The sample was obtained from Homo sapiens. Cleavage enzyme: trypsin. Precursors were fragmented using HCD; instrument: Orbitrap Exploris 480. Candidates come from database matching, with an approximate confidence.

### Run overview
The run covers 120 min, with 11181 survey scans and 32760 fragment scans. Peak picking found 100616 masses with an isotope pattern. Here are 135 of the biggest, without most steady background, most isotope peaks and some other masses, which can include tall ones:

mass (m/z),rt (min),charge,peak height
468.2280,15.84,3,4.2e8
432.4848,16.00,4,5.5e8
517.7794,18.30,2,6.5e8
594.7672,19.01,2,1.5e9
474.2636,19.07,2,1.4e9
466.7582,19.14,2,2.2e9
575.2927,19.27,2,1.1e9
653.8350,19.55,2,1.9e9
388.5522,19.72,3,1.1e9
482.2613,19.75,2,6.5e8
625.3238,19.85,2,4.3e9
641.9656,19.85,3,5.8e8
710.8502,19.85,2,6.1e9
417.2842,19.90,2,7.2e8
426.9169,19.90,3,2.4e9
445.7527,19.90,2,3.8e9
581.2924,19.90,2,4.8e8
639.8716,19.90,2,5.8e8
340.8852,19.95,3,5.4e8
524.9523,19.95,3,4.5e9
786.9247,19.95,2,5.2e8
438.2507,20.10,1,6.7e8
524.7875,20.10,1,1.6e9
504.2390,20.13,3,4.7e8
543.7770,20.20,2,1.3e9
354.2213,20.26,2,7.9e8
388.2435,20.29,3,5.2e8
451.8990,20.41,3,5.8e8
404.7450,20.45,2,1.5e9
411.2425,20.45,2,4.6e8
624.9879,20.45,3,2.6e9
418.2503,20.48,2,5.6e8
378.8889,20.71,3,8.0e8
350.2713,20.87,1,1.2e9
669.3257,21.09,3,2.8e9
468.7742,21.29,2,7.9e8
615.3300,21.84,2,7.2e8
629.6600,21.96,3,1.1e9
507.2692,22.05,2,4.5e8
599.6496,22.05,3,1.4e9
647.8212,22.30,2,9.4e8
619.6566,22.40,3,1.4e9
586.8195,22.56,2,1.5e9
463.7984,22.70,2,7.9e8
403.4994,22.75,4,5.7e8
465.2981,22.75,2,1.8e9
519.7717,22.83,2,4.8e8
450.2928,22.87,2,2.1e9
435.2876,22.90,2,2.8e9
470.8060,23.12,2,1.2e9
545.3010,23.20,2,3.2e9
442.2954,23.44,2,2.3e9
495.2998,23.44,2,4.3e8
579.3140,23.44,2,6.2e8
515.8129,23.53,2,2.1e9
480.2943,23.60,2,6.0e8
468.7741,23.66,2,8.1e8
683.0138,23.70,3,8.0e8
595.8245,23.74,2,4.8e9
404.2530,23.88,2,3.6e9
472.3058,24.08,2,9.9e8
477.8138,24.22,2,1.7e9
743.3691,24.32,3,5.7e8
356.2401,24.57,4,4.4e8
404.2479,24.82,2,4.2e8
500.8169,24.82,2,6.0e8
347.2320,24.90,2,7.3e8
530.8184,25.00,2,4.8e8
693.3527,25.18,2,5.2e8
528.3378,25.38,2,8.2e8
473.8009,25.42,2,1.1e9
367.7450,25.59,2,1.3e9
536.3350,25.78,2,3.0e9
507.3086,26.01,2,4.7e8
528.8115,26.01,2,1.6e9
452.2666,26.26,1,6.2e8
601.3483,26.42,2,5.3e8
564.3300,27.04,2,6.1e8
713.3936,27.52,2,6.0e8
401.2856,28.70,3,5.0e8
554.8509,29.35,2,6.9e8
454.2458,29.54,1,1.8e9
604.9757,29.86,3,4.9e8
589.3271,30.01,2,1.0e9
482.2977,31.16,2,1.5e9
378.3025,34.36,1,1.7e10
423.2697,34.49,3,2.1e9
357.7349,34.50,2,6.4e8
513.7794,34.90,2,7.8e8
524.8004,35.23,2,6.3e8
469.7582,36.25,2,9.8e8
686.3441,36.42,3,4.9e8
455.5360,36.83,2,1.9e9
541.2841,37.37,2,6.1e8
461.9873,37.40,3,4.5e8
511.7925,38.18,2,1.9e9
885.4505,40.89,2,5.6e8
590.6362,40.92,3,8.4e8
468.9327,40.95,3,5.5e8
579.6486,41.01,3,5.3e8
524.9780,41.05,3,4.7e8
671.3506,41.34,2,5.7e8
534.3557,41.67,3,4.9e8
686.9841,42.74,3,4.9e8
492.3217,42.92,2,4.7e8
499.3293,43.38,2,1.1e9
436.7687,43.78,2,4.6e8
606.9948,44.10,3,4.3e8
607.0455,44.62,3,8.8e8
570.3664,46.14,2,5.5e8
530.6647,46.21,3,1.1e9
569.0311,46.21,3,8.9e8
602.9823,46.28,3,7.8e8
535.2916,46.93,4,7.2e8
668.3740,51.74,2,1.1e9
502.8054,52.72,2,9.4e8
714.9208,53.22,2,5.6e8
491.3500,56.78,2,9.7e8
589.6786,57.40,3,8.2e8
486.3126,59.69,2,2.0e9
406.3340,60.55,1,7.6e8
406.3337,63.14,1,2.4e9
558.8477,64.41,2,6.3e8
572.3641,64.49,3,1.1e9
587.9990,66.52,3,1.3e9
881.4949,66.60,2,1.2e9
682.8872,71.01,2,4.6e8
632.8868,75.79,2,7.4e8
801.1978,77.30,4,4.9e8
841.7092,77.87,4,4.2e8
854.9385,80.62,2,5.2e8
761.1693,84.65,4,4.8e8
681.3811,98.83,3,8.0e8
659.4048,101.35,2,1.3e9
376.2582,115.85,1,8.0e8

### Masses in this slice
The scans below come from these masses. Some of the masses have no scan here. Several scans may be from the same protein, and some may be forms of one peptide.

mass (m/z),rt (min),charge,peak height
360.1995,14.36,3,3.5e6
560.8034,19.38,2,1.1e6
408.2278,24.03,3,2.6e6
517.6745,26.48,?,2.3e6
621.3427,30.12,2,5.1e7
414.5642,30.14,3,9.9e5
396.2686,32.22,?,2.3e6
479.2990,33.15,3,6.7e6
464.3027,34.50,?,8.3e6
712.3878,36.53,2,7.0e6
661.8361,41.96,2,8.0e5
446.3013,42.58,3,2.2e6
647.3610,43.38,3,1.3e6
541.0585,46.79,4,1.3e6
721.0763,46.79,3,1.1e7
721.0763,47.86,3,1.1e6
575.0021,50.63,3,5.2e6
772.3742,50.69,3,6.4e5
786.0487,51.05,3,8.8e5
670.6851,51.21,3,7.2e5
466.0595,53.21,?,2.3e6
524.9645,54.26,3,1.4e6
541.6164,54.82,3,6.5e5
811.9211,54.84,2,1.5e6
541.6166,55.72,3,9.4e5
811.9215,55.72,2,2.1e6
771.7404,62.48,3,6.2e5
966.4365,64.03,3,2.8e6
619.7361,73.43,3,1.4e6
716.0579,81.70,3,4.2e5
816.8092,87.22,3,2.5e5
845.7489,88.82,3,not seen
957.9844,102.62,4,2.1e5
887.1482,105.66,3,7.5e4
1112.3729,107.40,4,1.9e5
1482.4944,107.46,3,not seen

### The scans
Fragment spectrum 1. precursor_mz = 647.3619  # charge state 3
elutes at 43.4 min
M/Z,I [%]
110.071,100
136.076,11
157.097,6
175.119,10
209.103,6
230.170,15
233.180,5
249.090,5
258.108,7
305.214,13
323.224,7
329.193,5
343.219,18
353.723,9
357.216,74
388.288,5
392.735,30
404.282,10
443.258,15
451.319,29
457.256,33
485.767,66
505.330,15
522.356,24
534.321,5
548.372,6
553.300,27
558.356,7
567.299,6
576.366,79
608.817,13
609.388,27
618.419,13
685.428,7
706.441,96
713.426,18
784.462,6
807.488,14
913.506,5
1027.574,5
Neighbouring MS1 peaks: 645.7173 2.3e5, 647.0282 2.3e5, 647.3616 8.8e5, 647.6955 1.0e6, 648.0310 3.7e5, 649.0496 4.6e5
Candidates:
  (+304.21)-VTAHAEGYTPSAK(+304.21): very high, 99%
Interpreted peaks:
- 110.071: H immonium
- 136.076: Y immonium
- 209.103: int AH
- 258.108: int AEG
- 305.214: whole tag
- 353.723: y4(2+)
- 357.216: b4(2+)
- 392.735: b5(2+)
- 404.282: b1
- 451.319: y1
- 457.256: b6(2+)
- 485.767: b7(2+)
- 505.330: b2
- 522.356: y2
- 548.372: a3
- 558.356: b3-18
- 567.299: b8(2+)
- 576.366: b3
- 608.817: b9-18(2+)
- 609.388: y3
- 685.428: a4
- 706.441: y4
- 713.426: b4
- 784.462: b5
- 807.488: y5
- 913.506: b6
- 1027.574: y7

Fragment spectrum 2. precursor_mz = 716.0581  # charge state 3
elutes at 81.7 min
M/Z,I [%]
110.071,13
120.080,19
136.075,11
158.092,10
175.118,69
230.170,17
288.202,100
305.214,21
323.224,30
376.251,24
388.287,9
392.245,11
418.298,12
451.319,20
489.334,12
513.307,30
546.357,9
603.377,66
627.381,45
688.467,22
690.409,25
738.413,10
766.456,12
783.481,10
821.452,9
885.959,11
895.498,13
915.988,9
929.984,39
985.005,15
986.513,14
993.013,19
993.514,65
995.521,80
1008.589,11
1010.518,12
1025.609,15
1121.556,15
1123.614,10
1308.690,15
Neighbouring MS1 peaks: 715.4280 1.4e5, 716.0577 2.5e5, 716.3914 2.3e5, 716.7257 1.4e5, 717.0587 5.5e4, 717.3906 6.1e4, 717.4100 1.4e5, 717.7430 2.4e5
Candidates:
  (+304.21)-ALNSMGQDLERPLELR: very high, 99%
Interpreted peaks:
- 158.092: y1-17
- 175.118: y1
- 288.202: y2
- 305.214: whole tag
- 376.251: b1
- 392.245: y6(2+)
- 489.334: b2
- 513.307: y8(2+)
- 603.377: b3
- 627.381: y5
- 690.409: b4
- 766.456: y6-17
- 783.481: y6
- 821.452: b5
- 885.959: y15(2+)
- 895.498: y7-17
- 929.984: b14(2+)
- 1008.589: y8-17
- 1025.609: y8
- 1121.556: b8
- 1123.614: y9-17
- 1308.690: y11-17

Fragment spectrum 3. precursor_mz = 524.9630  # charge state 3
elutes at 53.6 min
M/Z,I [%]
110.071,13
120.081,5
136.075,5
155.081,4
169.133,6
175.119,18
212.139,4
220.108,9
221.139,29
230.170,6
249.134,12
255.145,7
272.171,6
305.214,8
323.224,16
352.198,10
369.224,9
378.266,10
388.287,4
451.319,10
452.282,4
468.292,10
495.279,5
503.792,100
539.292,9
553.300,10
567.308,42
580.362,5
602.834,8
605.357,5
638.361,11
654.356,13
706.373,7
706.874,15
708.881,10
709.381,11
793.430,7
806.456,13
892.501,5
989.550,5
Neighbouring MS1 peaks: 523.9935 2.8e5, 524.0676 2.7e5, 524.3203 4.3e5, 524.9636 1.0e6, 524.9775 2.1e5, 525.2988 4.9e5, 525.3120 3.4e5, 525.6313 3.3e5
Candidates:
  (+304.21)-FDPVRGEVPPR: very high, 99%
Interpreted peaks:
- 120.081: F immonium
- 175.119: y1
- 255.145: y2-17
- 272.171: y2
- 305.214: whole tag
- 352.198: y3-17
- 369.224: y3
- 452.282: b1
- 468.292: y4
- 495.279: y9-17(2+)
- 503.792: y9(2+)
- 539.292: int PVRGE
- 553.300: b7(2+)
- 567.308: b2
- 602.834: b8(2+)
- 638.361: int PVRGEV
- 654.356: y6
- 793.430: y7-17
- 892.501: y8-17
- 989.550: y9-17

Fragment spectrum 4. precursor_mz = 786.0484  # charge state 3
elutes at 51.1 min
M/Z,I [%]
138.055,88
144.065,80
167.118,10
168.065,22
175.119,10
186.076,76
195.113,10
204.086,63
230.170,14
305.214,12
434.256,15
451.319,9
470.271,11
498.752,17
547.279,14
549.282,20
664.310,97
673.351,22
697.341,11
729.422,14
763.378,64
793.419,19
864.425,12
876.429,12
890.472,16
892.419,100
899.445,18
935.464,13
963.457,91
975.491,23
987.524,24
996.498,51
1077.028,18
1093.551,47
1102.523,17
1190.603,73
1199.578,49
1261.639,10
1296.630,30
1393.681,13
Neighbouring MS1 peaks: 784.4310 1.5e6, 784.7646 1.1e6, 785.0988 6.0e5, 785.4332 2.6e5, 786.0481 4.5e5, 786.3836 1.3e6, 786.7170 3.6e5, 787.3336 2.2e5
Candidates:
  (+304.21)-EDDVEAPPPPEPT(+406.16)PR: high, 90%
Interpreted peaks:
- 138.055: HexNAc fragment
- 144.065: HexNAc fragment
- 167.118: int PP-28
- 168.065: HexNAc-2H2O
- 175.119: y1
- 186.076: HexNAc-H2O
- 195.113: int PP
- 204.086: HexNAc
- 305.214: whole tag
- 434.256: b1
- 470.271: y4
- 549.282: b2
- 664.310: b3
- 763.378: b4
- 793.419: y7
- 864.425: a5
- 890.472: y8
- 892.419: b5
- 935.464: a6
- 963.457: b6
- 975.491: Y0(2+)
- 987.524: y9
- 1077.028: Y1(2+)

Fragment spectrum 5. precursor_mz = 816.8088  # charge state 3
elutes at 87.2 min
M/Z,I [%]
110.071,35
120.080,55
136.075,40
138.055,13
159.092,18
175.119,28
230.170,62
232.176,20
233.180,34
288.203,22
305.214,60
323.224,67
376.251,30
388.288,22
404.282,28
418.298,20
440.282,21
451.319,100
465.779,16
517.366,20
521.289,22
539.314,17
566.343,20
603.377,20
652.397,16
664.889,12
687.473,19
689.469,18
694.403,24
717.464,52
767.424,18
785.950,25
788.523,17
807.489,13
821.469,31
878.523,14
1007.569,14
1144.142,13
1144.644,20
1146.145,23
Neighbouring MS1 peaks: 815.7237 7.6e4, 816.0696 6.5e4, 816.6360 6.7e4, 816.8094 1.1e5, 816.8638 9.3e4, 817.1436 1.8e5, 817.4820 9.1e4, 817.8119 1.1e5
Candidates:
  (+304.21)-AYIDK(+304.21)EIEALQDK(+304.21): very high, 99%
Interpreted peaks:
- 136.075: Y immonium
- 305.214: whole tag
- 376.251: b1
- 451.319: y1
- 539.314: b2
- 566.343: y2
- 652.397: b3
- 664.889: b6(2+)
- 694.403: y3
- 767.424: b4
- 785.950: b8(2+)
- 807.489: y4
- 821.469: b9(2+)
- 878.523: y5
- 1007.569: y6

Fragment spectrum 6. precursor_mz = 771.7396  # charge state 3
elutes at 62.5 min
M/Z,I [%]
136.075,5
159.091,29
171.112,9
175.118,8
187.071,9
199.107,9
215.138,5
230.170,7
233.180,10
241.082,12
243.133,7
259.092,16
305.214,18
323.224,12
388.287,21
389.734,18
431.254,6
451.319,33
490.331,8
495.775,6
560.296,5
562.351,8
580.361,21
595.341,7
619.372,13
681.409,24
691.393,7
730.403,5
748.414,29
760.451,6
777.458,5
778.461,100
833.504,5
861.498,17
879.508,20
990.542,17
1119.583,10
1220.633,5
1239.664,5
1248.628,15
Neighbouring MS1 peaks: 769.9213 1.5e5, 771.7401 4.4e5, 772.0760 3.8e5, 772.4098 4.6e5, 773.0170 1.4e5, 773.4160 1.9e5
Candidates:
  K(+304.21)GEELEEEWTPTEK(+304.21): high, 90%
  (+304.21)-KGEELEEEWTPTEK(+304.21): very low, 5%
Interpreted peaks (first sequence):
- 159.091: W immonium
- 171.112: int TP-28
- 187.071: int GE
- 199.107: int TP
- 215.138: int EL-28
- 241.082: int EE-18
- 243.133: int EL
- 259.092: int EE
- 305.214: whole tag
- 389.734: y4(2+)
- 431.254: b5(2+)
- 451.319: y1
- 490.331: b2
- 495.775: b6(2+)
- 560.296: b7(2+)
- 562.351: y2-18
- 580.361: y2
- 619.372: b3
- 681.409: y3
- 730.403: b4-18
- 748.414: b4
- 760.451: y4-18
- 778.461: y4
- 833.504: a5
- 861.498: b5
- 879.508: y5
- 990.542: b6
- 1119.583: b7
- 1220.633: a8
- 1248.628: b8

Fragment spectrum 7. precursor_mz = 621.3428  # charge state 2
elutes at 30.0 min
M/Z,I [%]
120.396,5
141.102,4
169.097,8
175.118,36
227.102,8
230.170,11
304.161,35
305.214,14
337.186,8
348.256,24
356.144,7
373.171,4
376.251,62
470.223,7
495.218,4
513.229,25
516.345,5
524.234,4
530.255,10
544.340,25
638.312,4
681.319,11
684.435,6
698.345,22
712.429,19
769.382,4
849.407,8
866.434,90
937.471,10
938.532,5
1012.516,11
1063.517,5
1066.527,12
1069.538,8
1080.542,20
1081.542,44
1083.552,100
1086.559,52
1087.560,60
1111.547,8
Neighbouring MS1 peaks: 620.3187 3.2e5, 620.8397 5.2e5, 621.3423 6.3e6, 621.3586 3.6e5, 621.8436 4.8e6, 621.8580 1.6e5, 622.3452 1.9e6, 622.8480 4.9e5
Candidates:
  (+304.21)-APAPAPEER: very high, 99%
Interpreted peaks:
- 141.102: int PA-28
- 169.097: int PA
- 175.118: y1
- 227.102: int PE
- 304.161: y2
- 305.214: whole tag
- 337.186: int PAPA
- 348.256: a1
- 356.144: int PEE
- 376.251: b1
- 513.229: y4-17
- 516.345: a3
- 524.234: int PAPEE
- 530.255: y4
- 544.340: b3
- 681.319: y6-17
- 684.435: a5
- 698.345: y6
- 712.429: b5
- 769.382: y7
- 849.407: y8-17
- 866.434: y8
- 938.532: b7

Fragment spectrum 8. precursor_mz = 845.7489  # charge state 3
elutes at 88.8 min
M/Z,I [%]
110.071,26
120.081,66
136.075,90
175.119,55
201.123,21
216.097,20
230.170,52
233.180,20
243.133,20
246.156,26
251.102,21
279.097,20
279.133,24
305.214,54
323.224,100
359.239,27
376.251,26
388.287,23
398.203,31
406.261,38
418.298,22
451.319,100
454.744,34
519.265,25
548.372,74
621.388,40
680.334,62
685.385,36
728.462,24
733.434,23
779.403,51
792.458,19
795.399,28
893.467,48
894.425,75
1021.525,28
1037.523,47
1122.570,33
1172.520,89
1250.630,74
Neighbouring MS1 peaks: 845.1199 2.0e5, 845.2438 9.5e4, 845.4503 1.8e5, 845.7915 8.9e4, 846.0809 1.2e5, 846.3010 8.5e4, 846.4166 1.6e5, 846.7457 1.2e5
Candidates:
  (+304.21)-TC(+57.02)NVDYDIGATQC(+57.02)NFILAR: very high, 99%
Interpreted peaks:
- 120.081: F immonium
- 136.075: Y immonium
- 175.119: y1
- 246.156: y2
- 251.102: int DY-28
- 279.097: int DY
- 305.214: whole tag
- 359.239: y3
- 406.261: b1
- 680.334: b3
- 733.434: y6
- 779.403: b4
- 893.467: y7
- 894.425: b5
- 1021.525: y8
- 1122.570: y9
- 1172.520: b7
- 1250.630: y11

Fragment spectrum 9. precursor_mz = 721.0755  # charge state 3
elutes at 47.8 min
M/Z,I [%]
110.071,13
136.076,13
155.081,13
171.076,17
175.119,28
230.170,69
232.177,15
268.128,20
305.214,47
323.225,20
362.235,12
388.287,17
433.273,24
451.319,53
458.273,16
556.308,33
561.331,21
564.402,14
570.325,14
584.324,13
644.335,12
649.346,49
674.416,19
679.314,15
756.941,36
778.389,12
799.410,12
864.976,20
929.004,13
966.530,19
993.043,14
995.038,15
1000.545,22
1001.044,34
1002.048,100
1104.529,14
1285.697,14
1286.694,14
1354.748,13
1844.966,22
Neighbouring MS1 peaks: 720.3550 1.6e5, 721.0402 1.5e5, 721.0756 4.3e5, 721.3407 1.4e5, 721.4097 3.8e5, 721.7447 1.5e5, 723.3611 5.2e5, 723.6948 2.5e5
Candidates:
  (+304.21)-QTDEEK(+304.21)EELK(+304.21): very high, 99%
Interpreted peaks:
- 305.214: whole tag
- 433.273: b1
- 451.319: y1
- 564.402: y2
- 649.346: b3
- 756.941: y7(2+)
- 778.389: b4
- 799.410: b8(2+)
- 864.976: y9(2+)

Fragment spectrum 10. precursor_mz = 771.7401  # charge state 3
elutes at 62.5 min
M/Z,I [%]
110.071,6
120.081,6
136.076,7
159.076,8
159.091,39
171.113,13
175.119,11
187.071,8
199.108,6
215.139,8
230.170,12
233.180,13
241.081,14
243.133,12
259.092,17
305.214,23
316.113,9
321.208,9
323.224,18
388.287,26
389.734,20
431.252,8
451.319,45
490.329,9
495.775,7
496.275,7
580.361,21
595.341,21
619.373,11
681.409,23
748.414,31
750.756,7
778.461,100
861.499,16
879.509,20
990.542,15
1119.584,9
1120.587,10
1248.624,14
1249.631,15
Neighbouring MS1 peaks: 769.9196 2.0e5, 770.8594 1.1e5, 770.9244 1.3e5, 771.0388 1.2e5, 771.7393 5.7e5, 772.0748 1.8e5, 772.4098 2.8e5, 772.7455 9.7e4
The same precursor as scan 6 and at about the same time. The peaks in common include scan 6's b7, b8, y1, y2, y3, y4, y4(2+) and y5.
Candidates:
  K(+304.21)GEELEEEWTPTEK(+304.21): high, 95%
Interpreted peaks:
- 159.076: int GE-28
- 159.091: W immonium
- 171.113: int TP-28
- 187.071: int GE
- 199.108: int TP
- 215.139: int EL-28
- 241.081: int EE-18
- 243.133: int EL
- 259.092: int EE
- 305.214: whole tag
- 316.113: int GEE
- 389.734: y4(2+)
- 431.252: b5(2+)
- 451.319: y1
- 490.329: b2
- 495.775: b6(2+)
- 496.275: b6(2+) 13C
- 580.361: y2
- 619.373: b3
- 681.409: y3
- 748.414: b4
- 778.461: y4
- 861.499: b5
- 879.509: y5
- 990.542: b6
- 1119.584: b7
- 1120.587: b7 13C
- 1248.624: b8
- 1249.631: b8 13C

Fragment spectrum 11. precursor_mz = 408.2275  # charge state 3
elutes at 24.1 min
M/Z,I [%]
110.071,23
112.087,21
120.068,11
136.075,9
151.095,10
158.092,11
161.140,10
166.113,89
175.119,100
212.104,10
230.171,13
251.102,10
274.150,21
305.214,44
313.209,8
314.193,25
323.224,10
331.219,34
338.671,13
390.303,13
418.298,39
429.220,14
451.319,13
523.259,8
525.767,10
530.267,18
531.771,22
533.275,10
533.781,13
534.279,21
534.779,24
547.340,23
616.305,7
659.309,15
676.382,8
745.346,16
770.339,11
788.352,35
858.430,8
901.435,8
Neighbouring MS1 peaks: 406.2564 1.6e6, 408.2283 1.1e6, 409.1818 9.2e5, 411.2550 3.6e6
Candidates:
  (+304.21)-LEETDRR: very high, 99%
Interpreted peaks:
- 112.087: R-17 immonium
- 158.092: y1-17
- 166.113: y2(2+)
- 175.119: y1
- 274.150: y4(2+)
- 305.214: whole tag
- 313.209: y2-18
- 314.193: y2-17
- 331.219: y2
- 338.671: y5(2+)
- 390.303: a1
- 418.298: b1
- 429.220: y3-17
- 530.267: y4-17
- 547.340: b2
- 659.309: y5-17
- 676.382: b3
- 788.352: y6-17

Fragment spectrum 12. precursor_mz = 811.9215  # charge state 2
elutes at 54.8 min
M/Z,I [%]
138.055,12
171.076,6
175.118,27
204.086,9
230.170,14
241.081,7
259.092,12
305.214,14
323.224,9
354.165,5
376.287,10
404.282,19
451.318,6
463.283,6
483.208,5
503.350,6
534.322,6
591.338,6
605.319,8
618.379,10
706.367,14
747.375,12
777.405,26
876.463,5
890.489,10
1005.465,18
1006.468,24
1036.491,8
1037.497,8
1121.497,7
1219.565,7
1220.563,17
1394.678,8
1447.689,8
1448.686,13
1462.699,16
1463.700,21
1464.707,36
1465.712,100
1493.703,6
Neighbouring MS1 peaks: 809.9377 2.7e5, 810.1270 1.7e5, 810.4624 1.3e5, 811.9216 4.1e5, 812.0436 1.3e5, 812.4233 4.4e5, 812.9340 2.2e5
Candidates:
  (+304.21)-VVN(+0.98)EEC(+57.02)PTITR: very high, 99%
Interpreted peaks:
- 175.118: y1
- 305.214: whole tag
- 376.287: a1
- 404.282: b1
- 503.350: b2
- 618.379: b3
- 747.375: y6
- 876.463: b5
- 1005.465: y8
- 1036.491: b6
- 1037.497: b6 13C
- 1219.565: y10

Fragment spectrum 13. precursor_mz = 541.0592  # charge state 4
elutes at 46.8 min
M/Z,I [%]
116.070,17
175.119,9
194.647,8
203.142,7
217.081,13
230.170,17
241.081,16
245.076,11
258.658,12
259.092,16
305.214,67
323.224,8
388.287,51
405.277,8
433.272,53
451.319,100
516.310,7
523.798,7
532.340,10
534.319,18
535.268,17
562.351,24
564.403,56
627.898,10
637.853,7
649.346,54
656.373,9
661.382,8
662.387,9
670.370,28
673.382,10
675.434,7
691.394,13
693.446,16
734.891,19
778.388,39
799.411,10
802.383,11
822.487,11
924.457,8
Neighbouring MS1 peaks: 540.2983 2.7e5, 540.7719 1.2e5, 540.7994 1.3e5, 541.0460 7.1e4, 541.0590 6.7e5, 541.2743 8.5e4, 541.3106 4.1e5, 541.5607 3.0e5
Same neutral mass as scan 9, at another charge. Shared peaks include that scan's b1, b3, b4, b8(2+), y1 and y2.
Candidates:
  (+304.21)-QTDEEK(+304.21)EELK(+304.21): very high, 99%
Interpreted peaks:
- 217.081: int TD
- 241.081: int EE-18
- 245.076: int DE
- 259.092: int EE
- 305.214: whole tag
- 405.277: a1
- 433.272: b1
- 451.319: y1
- 516.310: b2-18
- 534.319: b2
- 562.351: int EK(+304.21)
- 564.403: y2
- 627.898: y5(2+)
- 649.346: b3
- 670.370: b6(2+)
- 673.382: int EEK(+304.21)-18
- 675.434: y3-18
- 691.394: int EEK(+304.21)
- 693.446: y3
- 734.891: b7(2+)
- 778.388: b4
- 799.411: b8(2+)
- 822.487: y4

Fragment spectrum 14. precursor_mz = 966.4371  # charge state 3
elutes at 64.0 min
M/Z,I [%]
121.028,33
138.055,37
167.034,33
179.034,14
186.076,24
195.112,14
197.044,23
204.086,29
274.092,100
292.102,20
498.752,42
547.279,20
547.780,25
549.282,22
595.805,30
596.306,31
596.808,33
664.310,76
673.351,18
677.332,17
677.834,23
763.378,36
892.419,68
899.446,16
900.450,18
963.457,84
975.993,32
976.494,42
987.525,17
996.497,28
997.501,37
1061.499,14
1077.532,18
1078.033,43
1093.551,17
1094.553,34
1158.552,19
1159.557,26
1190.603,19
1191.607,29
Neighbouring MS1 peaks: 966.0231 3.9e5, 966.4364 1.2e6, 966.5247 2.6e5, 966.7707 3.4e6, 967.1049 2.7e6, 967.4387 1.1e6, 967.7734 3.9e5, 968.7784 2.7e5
Candidates: unassigned

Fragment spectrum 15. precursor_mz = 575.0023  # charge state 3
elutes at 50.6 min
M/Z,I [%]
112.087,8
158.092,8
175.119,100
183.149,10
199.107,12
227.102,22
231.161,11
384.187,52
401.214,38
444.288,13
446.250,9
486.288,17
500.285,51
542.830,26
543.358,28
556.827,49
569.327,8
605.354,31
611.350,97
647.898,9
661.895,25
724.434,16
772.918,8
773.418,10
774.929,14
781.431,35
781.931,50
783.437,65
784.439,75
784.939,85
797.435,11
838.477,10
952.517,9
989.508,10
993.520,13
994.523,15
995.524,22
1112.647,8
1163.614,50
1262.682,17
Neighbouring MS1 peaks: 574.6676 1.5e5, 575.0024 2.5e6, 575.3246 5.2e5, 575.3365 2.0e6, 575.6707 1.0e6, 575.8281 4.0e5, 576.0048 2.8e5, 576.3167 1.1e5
Candidates:
  (+304.21)-RVPNNNLPIPER: very high, 99%
Interpreted peaks:
- 112.087: R-17 immonium
- 158.092: y1-17
- 175.119: y1
- 199.107: int PE-28
- 227.102: int PE
- 231.161: b1(2+)
- 384.187: y3-17
- 401.214: y3
- 500.285: b6(2+)
- 543.358: b2-17
- 556.827: b7(2+)
- 569.327: parent-17(3+)
- 605.354: b8(2+)
- 611.350: y5
- 661.895: b9(2+)
- 724.434: y6
- 838.477: y7
- 952.517: y8
- 1112.647: b7
- 1163.614: y10
- 1262.682: y11

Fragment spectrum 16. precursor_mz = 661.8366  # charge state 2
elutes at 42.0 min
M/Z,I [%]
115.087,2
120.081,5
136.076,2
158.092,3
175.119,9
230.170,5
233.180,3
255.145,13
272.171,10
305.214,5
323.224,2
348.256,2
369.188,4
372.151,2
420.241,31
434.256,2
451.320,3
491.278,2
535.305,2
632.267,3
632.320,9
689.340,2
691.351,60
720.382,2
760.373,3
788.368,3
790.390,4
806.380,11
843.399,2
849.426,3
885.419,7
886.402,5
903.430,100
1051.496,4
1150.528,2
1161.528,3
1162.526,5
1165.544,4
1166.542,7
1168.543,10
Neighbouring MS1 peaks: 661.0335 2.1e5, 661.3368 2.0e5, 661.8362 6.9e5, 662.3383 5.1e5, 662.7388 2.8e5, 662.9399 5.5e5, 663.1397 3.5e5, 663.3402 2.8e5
Candidates:
  (+304.21)-DPN(+0.98)GTFNPR: very high, 99%
Interpreted peaks:
- 120.081: F immonium
- 158.092: y1-17
- 175.119: y1
- 255.145: y2-17
- 272.171: y2
- 305.214: whole tag
- 369.188: y3-17
- 420.241: b1
- 632.267: int PN(+0.98)GTFN
- 632.320: b3
- 689.340: b4
- 691.351: y6
- 788.368: y7-18
- 790.390: b5
- 806.380: y7
- 885.419: y8-18
- 886.402: y8-17
- 903.430: y8
- 1051.496: b7

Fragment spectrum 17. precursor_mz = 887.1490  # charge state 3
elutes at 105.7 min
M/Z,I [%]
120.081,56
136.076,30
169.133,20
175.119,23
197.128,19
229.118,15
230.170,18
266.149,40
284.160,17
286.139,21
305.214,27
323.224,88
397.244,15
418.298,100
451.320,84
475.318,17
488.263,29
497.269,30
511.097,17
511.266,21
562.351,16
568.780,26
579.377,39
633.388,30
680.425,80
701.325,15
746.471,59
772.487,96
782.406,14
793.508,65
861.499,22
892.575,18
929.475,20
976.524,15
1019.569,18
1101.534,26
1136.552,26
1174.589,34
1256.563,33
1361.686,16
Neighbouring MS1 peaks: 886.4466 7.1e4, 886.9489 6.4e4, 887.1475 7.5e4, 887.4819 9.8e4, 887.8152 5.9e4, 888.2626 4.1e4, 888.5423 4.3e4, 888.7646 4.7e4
Candidates:
  (+304.21)-LGGTIDDC(+47.98)ELVEGLVLTQK(+304.21): high, 85%
  anything else: very low, 15%
Interpreted peaks:
- 229.118: int ID
- 286.139: int VEG
- 305.214: whole tag
- 418.298: b1
- 451.320: y1
- 475.318: b2
- 511.097: int DDC(+47.98)E
- 562.351: y2-17
- 579.377: y2
- 633.388: b4
- 680.425: y3
- 746.471: b5
- 793.508: y4
- 861.499: b6
- 892.575: y5
- 976.524: b7
- 1256.563: b9

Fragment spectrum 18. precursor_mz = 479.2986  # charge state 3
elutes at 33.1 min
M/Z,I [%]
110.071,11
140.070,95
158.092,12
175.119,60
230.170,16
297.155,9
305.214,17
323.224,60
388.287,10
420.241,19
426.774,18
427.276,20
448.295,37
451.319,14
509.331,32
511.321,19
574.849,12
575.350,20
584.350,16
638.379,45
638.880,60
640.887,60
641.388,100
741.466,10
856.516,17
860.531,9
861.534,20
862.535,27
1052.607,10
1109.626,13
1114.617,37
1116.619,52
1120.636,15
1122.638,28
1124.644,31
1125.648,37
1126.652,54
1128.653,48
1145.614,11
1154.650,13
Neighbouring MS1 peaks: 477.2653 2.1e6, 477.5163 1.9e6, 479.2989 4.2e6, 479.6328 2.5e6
Candidates:
  (+304.21)-DK(+304.21)PAQIR: moderate, 65%
  anything else: very low, 35%
Interpreted peaks:
- 158.092: y1-17
- 175.119: y1
- 305.214: whole tag
- 420.241: b1
- 426.774: b2(2+)
- 427.276: b2(2+) 13C
- 574.849: b5(2+)
- 584.350: y5

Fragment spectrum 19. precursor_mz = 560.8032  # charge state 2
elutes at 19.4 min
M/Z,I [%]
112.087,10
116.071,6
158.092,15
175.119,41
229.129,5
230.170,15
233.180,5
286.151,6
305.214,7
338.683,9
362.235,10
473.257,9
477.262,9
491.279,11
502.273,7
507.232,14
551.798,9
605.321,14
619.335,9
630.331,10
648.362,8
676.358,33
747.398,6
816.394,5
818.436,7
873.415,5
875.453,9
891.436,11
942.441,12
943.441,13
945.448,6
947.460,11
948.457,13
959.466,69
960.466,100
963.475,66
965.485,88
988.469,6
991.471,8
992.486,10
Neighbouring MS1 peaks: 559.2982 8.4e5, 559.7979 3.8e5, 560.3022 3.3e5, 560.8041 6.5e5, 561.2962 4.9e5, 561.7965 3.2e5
Candidates:
  (+304.21)-GEQGAAGAR: very high, 99%
Interpreted peaks:
- 112.087: R-17 immonium
- 158.092: y1-17
- 175.119: y1
- 229.129: y2-17
- 286.151: y3-17
- 305.214: whole tag
- 362.235: b1
- 491.279: b2
- 502.273: y6
- 551.798: parent-18(2+)
- 619.335: b3
- 630.331: y7
- 648.362: a4
- 676.358: b4
- 747.398: b5
- 818.436: b6
- 875.453: b7

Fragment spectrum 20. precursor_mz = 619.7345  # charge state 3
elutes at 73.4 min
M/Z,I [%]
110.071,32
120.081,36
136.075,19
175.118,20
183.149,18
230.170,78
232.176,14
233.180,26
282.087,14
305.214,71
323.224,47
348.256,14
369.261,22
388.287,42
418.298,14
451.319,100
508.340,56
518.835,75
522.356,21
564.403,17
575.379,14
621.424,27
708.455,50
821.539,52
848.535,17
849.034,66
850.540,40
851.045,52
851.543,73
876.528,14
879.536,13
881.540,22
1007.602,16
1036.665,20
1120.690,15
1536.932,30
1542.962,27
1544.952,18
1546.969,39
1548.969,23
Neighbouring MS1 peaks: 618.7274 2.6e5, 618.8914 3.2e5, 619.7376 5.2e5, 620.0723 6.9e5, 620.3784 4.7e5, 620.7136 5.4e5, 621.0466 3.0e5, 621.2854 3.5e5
Candidates:
  (+304.21)-K(+304.21)LADISLGK(+304.21): very high, 99%
Interpreted peaks:
- 305.214: whole tag
- 369.261: b1(2+)
- 451.319: y1
- 508.340: y2
- 518.835: b4(2+)
- 575.379: b5(2+)
- 621.424: y3
- 708.455: y4
- 821.539: y5
- 1007.602: y7
- 1036.665: b4
- 1120.690: y8

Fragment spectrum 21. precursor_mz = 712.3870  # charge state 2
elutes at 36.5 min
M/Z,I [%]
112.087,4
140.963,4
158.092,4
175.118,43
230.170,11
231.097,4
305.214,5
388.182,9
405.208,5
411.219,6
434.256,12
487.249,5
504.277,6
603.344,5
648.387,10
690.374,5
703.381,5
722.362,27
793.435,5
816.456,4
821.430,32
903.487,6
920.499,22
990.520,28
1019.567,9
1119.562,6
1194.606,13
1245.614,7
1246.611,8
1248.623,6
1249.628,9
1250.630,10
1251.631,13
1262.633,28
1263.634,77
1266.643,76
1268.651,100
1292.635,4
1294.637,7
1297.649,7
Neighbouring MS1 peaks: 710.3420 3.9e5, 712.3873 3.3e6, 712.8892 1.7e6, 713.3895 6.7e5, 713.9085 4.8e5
Candidates:
  (+304.21)-ESSNVVVTER: very high, 99%
Interpreted peaks:
- 112.087: R-17 immonium
- 158.092: y1-17
- 175.118: y1
- 305.214: whole tag
- 388.182: y3-17
- 405.208: y3
- 434.256: b1
- 487.249: y4-17
- 504.277: y4
- 603.344: y5
- 703.381: parent-18(2+)
- 722.362: b4
- 793.435: a5
- 816.456: y7
- 821.430: b5
- 903.487: y8
- 920.499: b6
- 990.520: y9
- 1019.567: b7

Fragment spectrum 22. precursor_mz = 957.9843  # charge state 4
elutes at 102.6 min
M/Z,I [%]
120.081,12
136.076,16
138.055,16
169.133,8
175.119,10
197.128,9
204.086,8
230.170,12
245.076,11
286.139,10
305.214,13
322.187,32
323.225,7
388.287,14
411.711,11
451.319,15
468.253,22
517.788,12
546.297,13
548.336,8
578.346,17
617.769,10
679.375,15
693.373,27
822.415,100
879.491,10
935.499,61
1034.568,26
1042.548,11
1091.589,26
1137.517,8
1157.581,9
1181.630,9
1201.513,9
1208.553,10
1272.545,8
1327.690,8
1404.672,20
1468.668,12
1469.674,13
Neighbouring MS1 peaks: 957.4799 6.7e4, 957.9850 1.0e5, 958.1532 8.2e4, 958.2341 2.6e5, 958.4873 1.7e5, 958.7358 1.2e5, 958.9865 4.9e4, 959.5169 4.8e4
Candidates:
  (+304.21)-SSVDELVGIDYSLMK(+304.21)DPVASTSNLDM(+15.99)DFR: high, 90%
Interpreted peaks:
- 120.081: F immonium
- 136.076: Y immonium
- 169.133: int PV-28
- 175.119: y1
- 197.128: int PV
- 245.076: int DE
- 286.139: int GID
- 305.214: whole tag
- 322.187: y2
- 548.336: int K(+304.21)D
- 578.346: b3
- 679.375: int MK(+304.21)D
- 693.373: b4
- 822.415: b5
- 935.499: b6
- 1034.568: b7
- 1091.589: b8
- 1137.517: y10-64
- 1201.513: y10
- 1208.553: y11-64
- 1272.545: y11
- 1404.672: y13-64
- 1468.668: y13
- 1469.674: y13 13C

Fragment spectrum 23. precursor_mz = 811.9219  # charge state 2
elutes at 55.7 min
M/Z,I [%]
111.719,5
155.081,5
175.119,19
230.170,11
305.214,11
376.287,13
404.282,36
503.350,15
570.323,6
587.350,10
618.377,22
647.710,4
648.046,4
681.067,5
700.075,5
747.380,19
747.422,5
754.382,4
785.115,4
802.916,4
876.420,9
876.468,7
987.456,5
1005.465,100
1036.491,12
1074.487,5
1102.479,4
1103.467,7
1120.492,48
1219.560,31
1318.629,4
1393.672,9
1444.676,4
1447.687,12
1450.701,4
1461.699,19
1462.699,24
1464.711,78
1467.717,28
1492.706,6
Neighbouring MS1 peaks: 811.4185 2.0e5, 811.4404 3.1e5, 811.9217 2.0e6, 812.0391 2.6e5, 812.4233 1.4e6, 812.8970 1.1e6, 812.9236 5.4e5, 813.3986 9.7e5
The same precursor as scan 12. Recurring here: that scan's b2, b3, b5, b6, y1, y6, y8 and y10.
Candidates:
  (+304.21)-VVN(+0.98)EEC(+57.02)PTITR: very high, 99%
Interpreted peaks:
- 175.119: y1
- 305.214: whole tag
- 376.287: a1
- 404.282: b1
- 503.350: b2
- 570.323: y5-17
- 587.350: y5
- 618.377: b3
- 747.380: y6
- 747.422: b4
- 802.916: parent-18(2+)
- 876.420: y7
- 876.468: b5
- 987.456: y8-18
- 1005.465: y8
- 1036.491: b6
- 1102.479: y9-18
- 1103.467: y9-17
- 1120.492: y9
- 1219.560: y10

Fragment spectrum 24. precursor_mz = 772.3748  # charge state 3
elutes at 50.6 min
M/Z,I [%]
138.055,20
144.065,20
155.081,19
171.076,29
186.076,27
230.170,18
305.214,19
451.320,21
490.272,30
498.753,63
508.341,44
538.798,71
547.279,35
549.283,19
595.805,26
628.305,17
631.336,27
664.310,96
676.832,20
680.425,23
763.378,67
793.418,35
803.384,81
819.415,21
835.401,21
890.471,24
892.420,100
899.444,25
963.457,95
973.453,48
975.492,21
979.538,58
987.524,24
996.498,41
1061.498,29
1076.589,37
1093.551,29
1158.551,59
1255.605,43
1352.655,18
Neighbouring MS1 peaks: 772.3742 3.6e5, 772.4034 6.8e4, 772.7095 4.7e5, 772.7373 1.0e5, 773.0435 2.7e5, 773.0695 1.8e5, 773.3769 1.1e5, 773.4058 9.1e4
Candidates:
  (+304.21)-EDDVEAPPPPEPT(+365.13)PR: high, 90%
Interpreted peaks:
- 138.055: HexNAc fragment
- 144.065: HexNAc fragment
- 186.076: HexNAc-H2O
- 305.214: whole tag
- 549.283: b2
- 664.310: b3
- 763.378: b4
- 793.418: y7
- 890.471: y8
- 892.420: b5
- 963.457: b6
- 975.492: Y0(2+)
- 987.524: y9

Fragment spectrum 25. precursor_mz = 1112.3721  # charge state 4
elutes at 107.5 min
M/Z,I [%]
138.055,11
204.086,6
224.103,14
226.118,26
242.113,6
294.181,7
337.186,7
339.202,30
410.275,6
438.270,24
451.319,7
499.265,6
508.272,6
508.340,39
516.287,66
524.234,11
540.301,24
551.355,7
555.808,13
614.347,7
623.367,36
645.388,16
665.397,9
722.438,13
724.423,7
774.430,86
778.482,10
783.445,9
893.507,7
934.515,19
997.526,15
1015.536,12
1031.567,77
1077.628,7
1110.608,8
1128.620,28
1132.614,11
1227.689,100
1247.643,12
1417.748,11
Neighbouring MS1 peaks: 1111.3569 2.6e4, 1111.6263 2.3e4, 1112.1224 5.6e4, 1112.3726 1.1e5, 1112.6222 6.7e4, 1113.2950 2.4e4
Candidates:
  (+304.21)-GPSVEPGSIVPQIVLNIDLAPTILDIAGLDTPPDVDGK(+304.21) via the M+2 peak: high, 85%
  anything else: very low, 15%
Interpreted peaks:
- 224.103: int PGS-18
- 226.118: int PQ
- 242.113: int PGS
- 339.202: int PQI
- 438.270: int IVPQ
- 451.319: y1
- 508.340: y2
- 516.287: y7(2+)
- 524.234: int PPDVD
- 540.301: int PTILD
- 551.355: int PQIVL
- 623.367: y3
- 645.388: b4
- 665.397: int PQIVLN
- 722.438: y4
- 774.430: b5
- 934.515: y6
- 997.526: b8-18
- 1015.536: b8
- 1031.567: y7
- 1110.608: b9-18
- 1128.620: b9
- 1132.614: y8
- 1227.689: b10
- 1247.643: y9
- 1417.748: y11

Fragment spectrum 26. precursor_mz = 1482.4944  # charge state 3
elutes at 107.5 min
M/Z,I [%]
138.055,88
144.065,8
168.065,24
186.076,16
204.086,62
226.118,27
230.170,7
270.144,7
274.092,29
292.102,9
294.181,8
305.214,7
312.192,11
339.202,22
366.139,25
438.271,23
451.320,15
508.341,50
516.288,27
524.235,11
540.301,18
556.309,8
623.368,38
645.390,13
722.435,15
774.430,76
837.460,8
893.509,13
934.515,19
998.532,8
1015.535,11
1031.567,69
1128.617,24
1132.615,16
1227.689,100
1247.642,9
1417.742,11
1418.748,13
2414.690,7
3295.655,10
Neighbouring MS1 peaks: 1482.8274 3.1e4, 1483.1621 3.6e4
Candidates:
  (+304.21)-GPSVEPGSIVPQIVLNIDLAPTILDIAGLDTPPDVDGK(+304.21) via the M+1 peak: high, 90%
Interpreted peaks:
- 226.118: int PQ
- 270.144: int APT
- 294.181: int PTI-18
- 305.214: whole tag
- 312.192: int PTI
- 339.202: int PQI
- 438.271: int IVPQ
- 451.320: y1
- 508.341: y2
- 516.288: y7(2+)
- 524.235: int PPDVD
- 540.301: int PTILD
- 623.368: y3
- 645.390: b4
- 722.435: y4
- 774.430: b5
- 837.460: y5
- 934.515: y6
- 1015.535: b8
- 1031.567: y7
- 1128.617: b9
- 1132.615: y8
- 1227.689: b10
- 1247.642: y9
- 1417.742: y11
- 1418.748: y11 13C

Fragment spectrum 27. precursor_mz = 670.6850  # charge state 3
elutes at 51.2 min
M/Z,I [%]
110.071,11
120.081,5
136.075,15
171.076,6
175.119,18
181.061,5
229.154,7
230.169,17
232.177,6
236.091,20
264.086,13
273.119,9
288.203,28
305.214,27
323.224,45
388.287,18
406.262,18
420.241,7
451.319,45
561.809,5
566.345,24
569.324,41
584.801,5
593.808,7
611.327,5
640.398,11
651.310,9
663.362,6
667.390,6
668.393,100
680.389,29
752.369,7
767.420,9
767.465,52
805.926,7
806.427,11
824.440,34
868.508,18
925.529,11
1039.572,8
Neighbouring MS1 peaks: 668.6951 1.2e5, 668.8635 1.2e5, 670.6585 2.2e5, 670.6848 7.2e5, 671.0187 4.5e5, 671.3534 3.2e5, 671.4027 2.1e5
Candidates:
  (+304.21)-TYVVTGNM(+15.99)GSNDK(+304.21): very high, 99%
Interpreted peaks:
- 136.075: Y immonium
- 273.119: int TGN
- 305.214: whole tag
- 406.262: b1
- 451.319: y1
- 566.345: y2
- 569.324: b2
- 640.398: a3
- 663.362: y3-17
- 668.393: b3
- 680.389: y3
- 767.420: y4
- 767.465: b4
- 806.427: y5-18
- 824.440: y5
- 868.508: b5
- 925.529: b6
- 1039.572: b7

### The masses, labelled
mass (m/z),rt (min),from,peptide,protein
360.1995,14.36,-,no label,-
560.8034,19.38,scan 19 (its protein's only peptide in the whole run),(+304.21)-GEQGAAGAR,AMDHD2 (rests on one peptide)
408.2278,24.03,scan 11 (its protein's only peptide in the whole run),(+304.21)-LEETDRR,QARS1 (rests on one peptide)
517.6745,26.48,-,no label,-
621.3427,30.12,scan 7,(+304.21)-APAPAPEER,AEBP1
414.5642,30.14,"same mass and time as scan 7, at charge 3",(+304.21)-APAPAPEER,AEBP1
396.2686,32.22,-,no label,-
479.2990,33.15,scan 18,(+304.21)-DK(+304.21)PAQIR (uncertain),"CCT4, if the peptide is right"
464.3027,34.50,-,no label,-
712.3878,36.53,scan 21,(+304.21)-ESSNVVVTER,"DSG1, a contaminant"
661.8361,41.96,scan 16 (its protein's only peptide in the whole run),(+304.21)-DPN(+0.98)GTFNPR,PLCD1 (rests on one peptide)
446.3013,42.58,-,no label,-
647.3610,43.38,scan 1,(+304.21)-VTAHAEGYTPSAK(+304.21),AEBP1
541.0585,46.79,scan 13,(+304.21)-QTDEEK(+304.21)EELK(+304.21),AEBP1
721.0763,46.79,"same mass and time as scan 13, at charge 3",(+304.21)-QTDEEK(+304.21)EELK(+304.21),AEBP1
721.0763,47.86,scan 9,(+304.21)-QTDEEK(+304.21)EELK(+304.21),AEBP1
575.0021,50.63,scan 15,(+304.21)-RVPNNNLPIPER,AEBP1
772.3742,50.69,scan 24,(+304.21)-EDDVEAPPPPEPT(+365.13)PR,AEBP1
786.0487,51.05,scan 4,(+304.21)-EDDVEAPPPPEPT(+406.16)PR,AEBP1
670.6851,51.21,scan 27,(+304.21)-TYVVTGNM(+15.99)GSNDK(+304.21),"DSG1, a contaminant"
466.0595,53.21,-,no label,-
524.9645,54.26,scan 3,(+304.21)-FDPVRGEVPPR,HPX
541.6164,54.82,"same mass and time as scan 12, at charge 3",(+304.21)-VVN(+0.98)EEC(+57.02)PTITR,AEBP1
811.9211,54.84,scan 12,(+304.21)-VVN(+0.98)EEC(+57.02)PTITR,AEBP1
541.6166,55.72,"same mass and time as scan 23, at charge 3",(+304.21)-VVN(+0.98)EEC(+57.02)PTITR,AEBP1
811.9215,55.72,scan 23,(+304.21)-VVN(+0.98)EEC(+57.02)PTITR,AEBP1
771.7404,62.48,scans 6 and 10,K(+304.21)GEELEEEWTPTEK(+304.21),AEBP1
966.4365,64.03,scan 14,no label,-
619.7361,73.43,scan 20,(+304.21)-K(+304.21)LADISLGK(+304.21),"DSG1, a contaminant"
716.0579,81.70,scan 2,(+304.21)-ALNSMGQDLERPLELR,"DSG1, a contaminant"
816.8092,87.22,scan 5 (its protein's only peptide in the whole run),(+304.21)-AYIDK(+304.21)EIEALQDK(+304.21),SULF1 (rests on one peptide)
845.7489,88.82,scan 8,(+304.21)-TC(+57.02)NVDYDIGATQC(+57.02)NFILAR,AEBP1
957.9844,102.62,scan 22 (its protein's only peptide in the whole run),(+304.21)-SSVDELVGIDYSLMK(+304.21)DPVASTSNLDM(+15.99)DFR,PLTP (rests on one peptide)
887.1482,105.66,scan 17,(+304.21)-LGGTIDDC(+47.98)ELVEGLVLTQK(+304.21),CCT4
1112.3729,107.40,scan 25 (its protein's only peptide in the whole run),(+304.21)-GPSVEPGSIVPQIVLNIDLAPTILDIAGLDTPPDVDGK(+304.21) via the M+2 peak,SULF1 (rests on one peptide)
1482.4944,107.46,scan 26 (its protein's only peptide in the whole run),(+304.21)-GPSVEPGSIVPQIVLNIDLAPTILDIAGLDTPPDVDGK(+304.21) via the M+1 peak,SULF1 (rests on one peptide)

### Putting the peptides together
- Scans 1, 4, 6, 7, 8, 9, 10, 12, 13, 15, 23 and 24: 8 peptides of Adipocyte enhancer-binding protein 1 (AEBP1, Q8IUX7). These scans cover residues 51-65, 278-286, 331-340, 369-382, 576-586, 721-732 and 953-984 of its 1158 residues.
- Scans 2, 20, 21 and 27: 4 peptides of Desmoglein-1 (DSG1, Q02413), a common contaminant. These scans cover residues 129-144, 391-403, 757-765 and 916-925 of its 1049 residues.
- Scans 5, 25 and 26: 2 peptides of Extracellular sulfatase Sulf-1 (SULF1, Q8IWU6). These scans cover residues 346-383 and 644-656 of its 871 residues.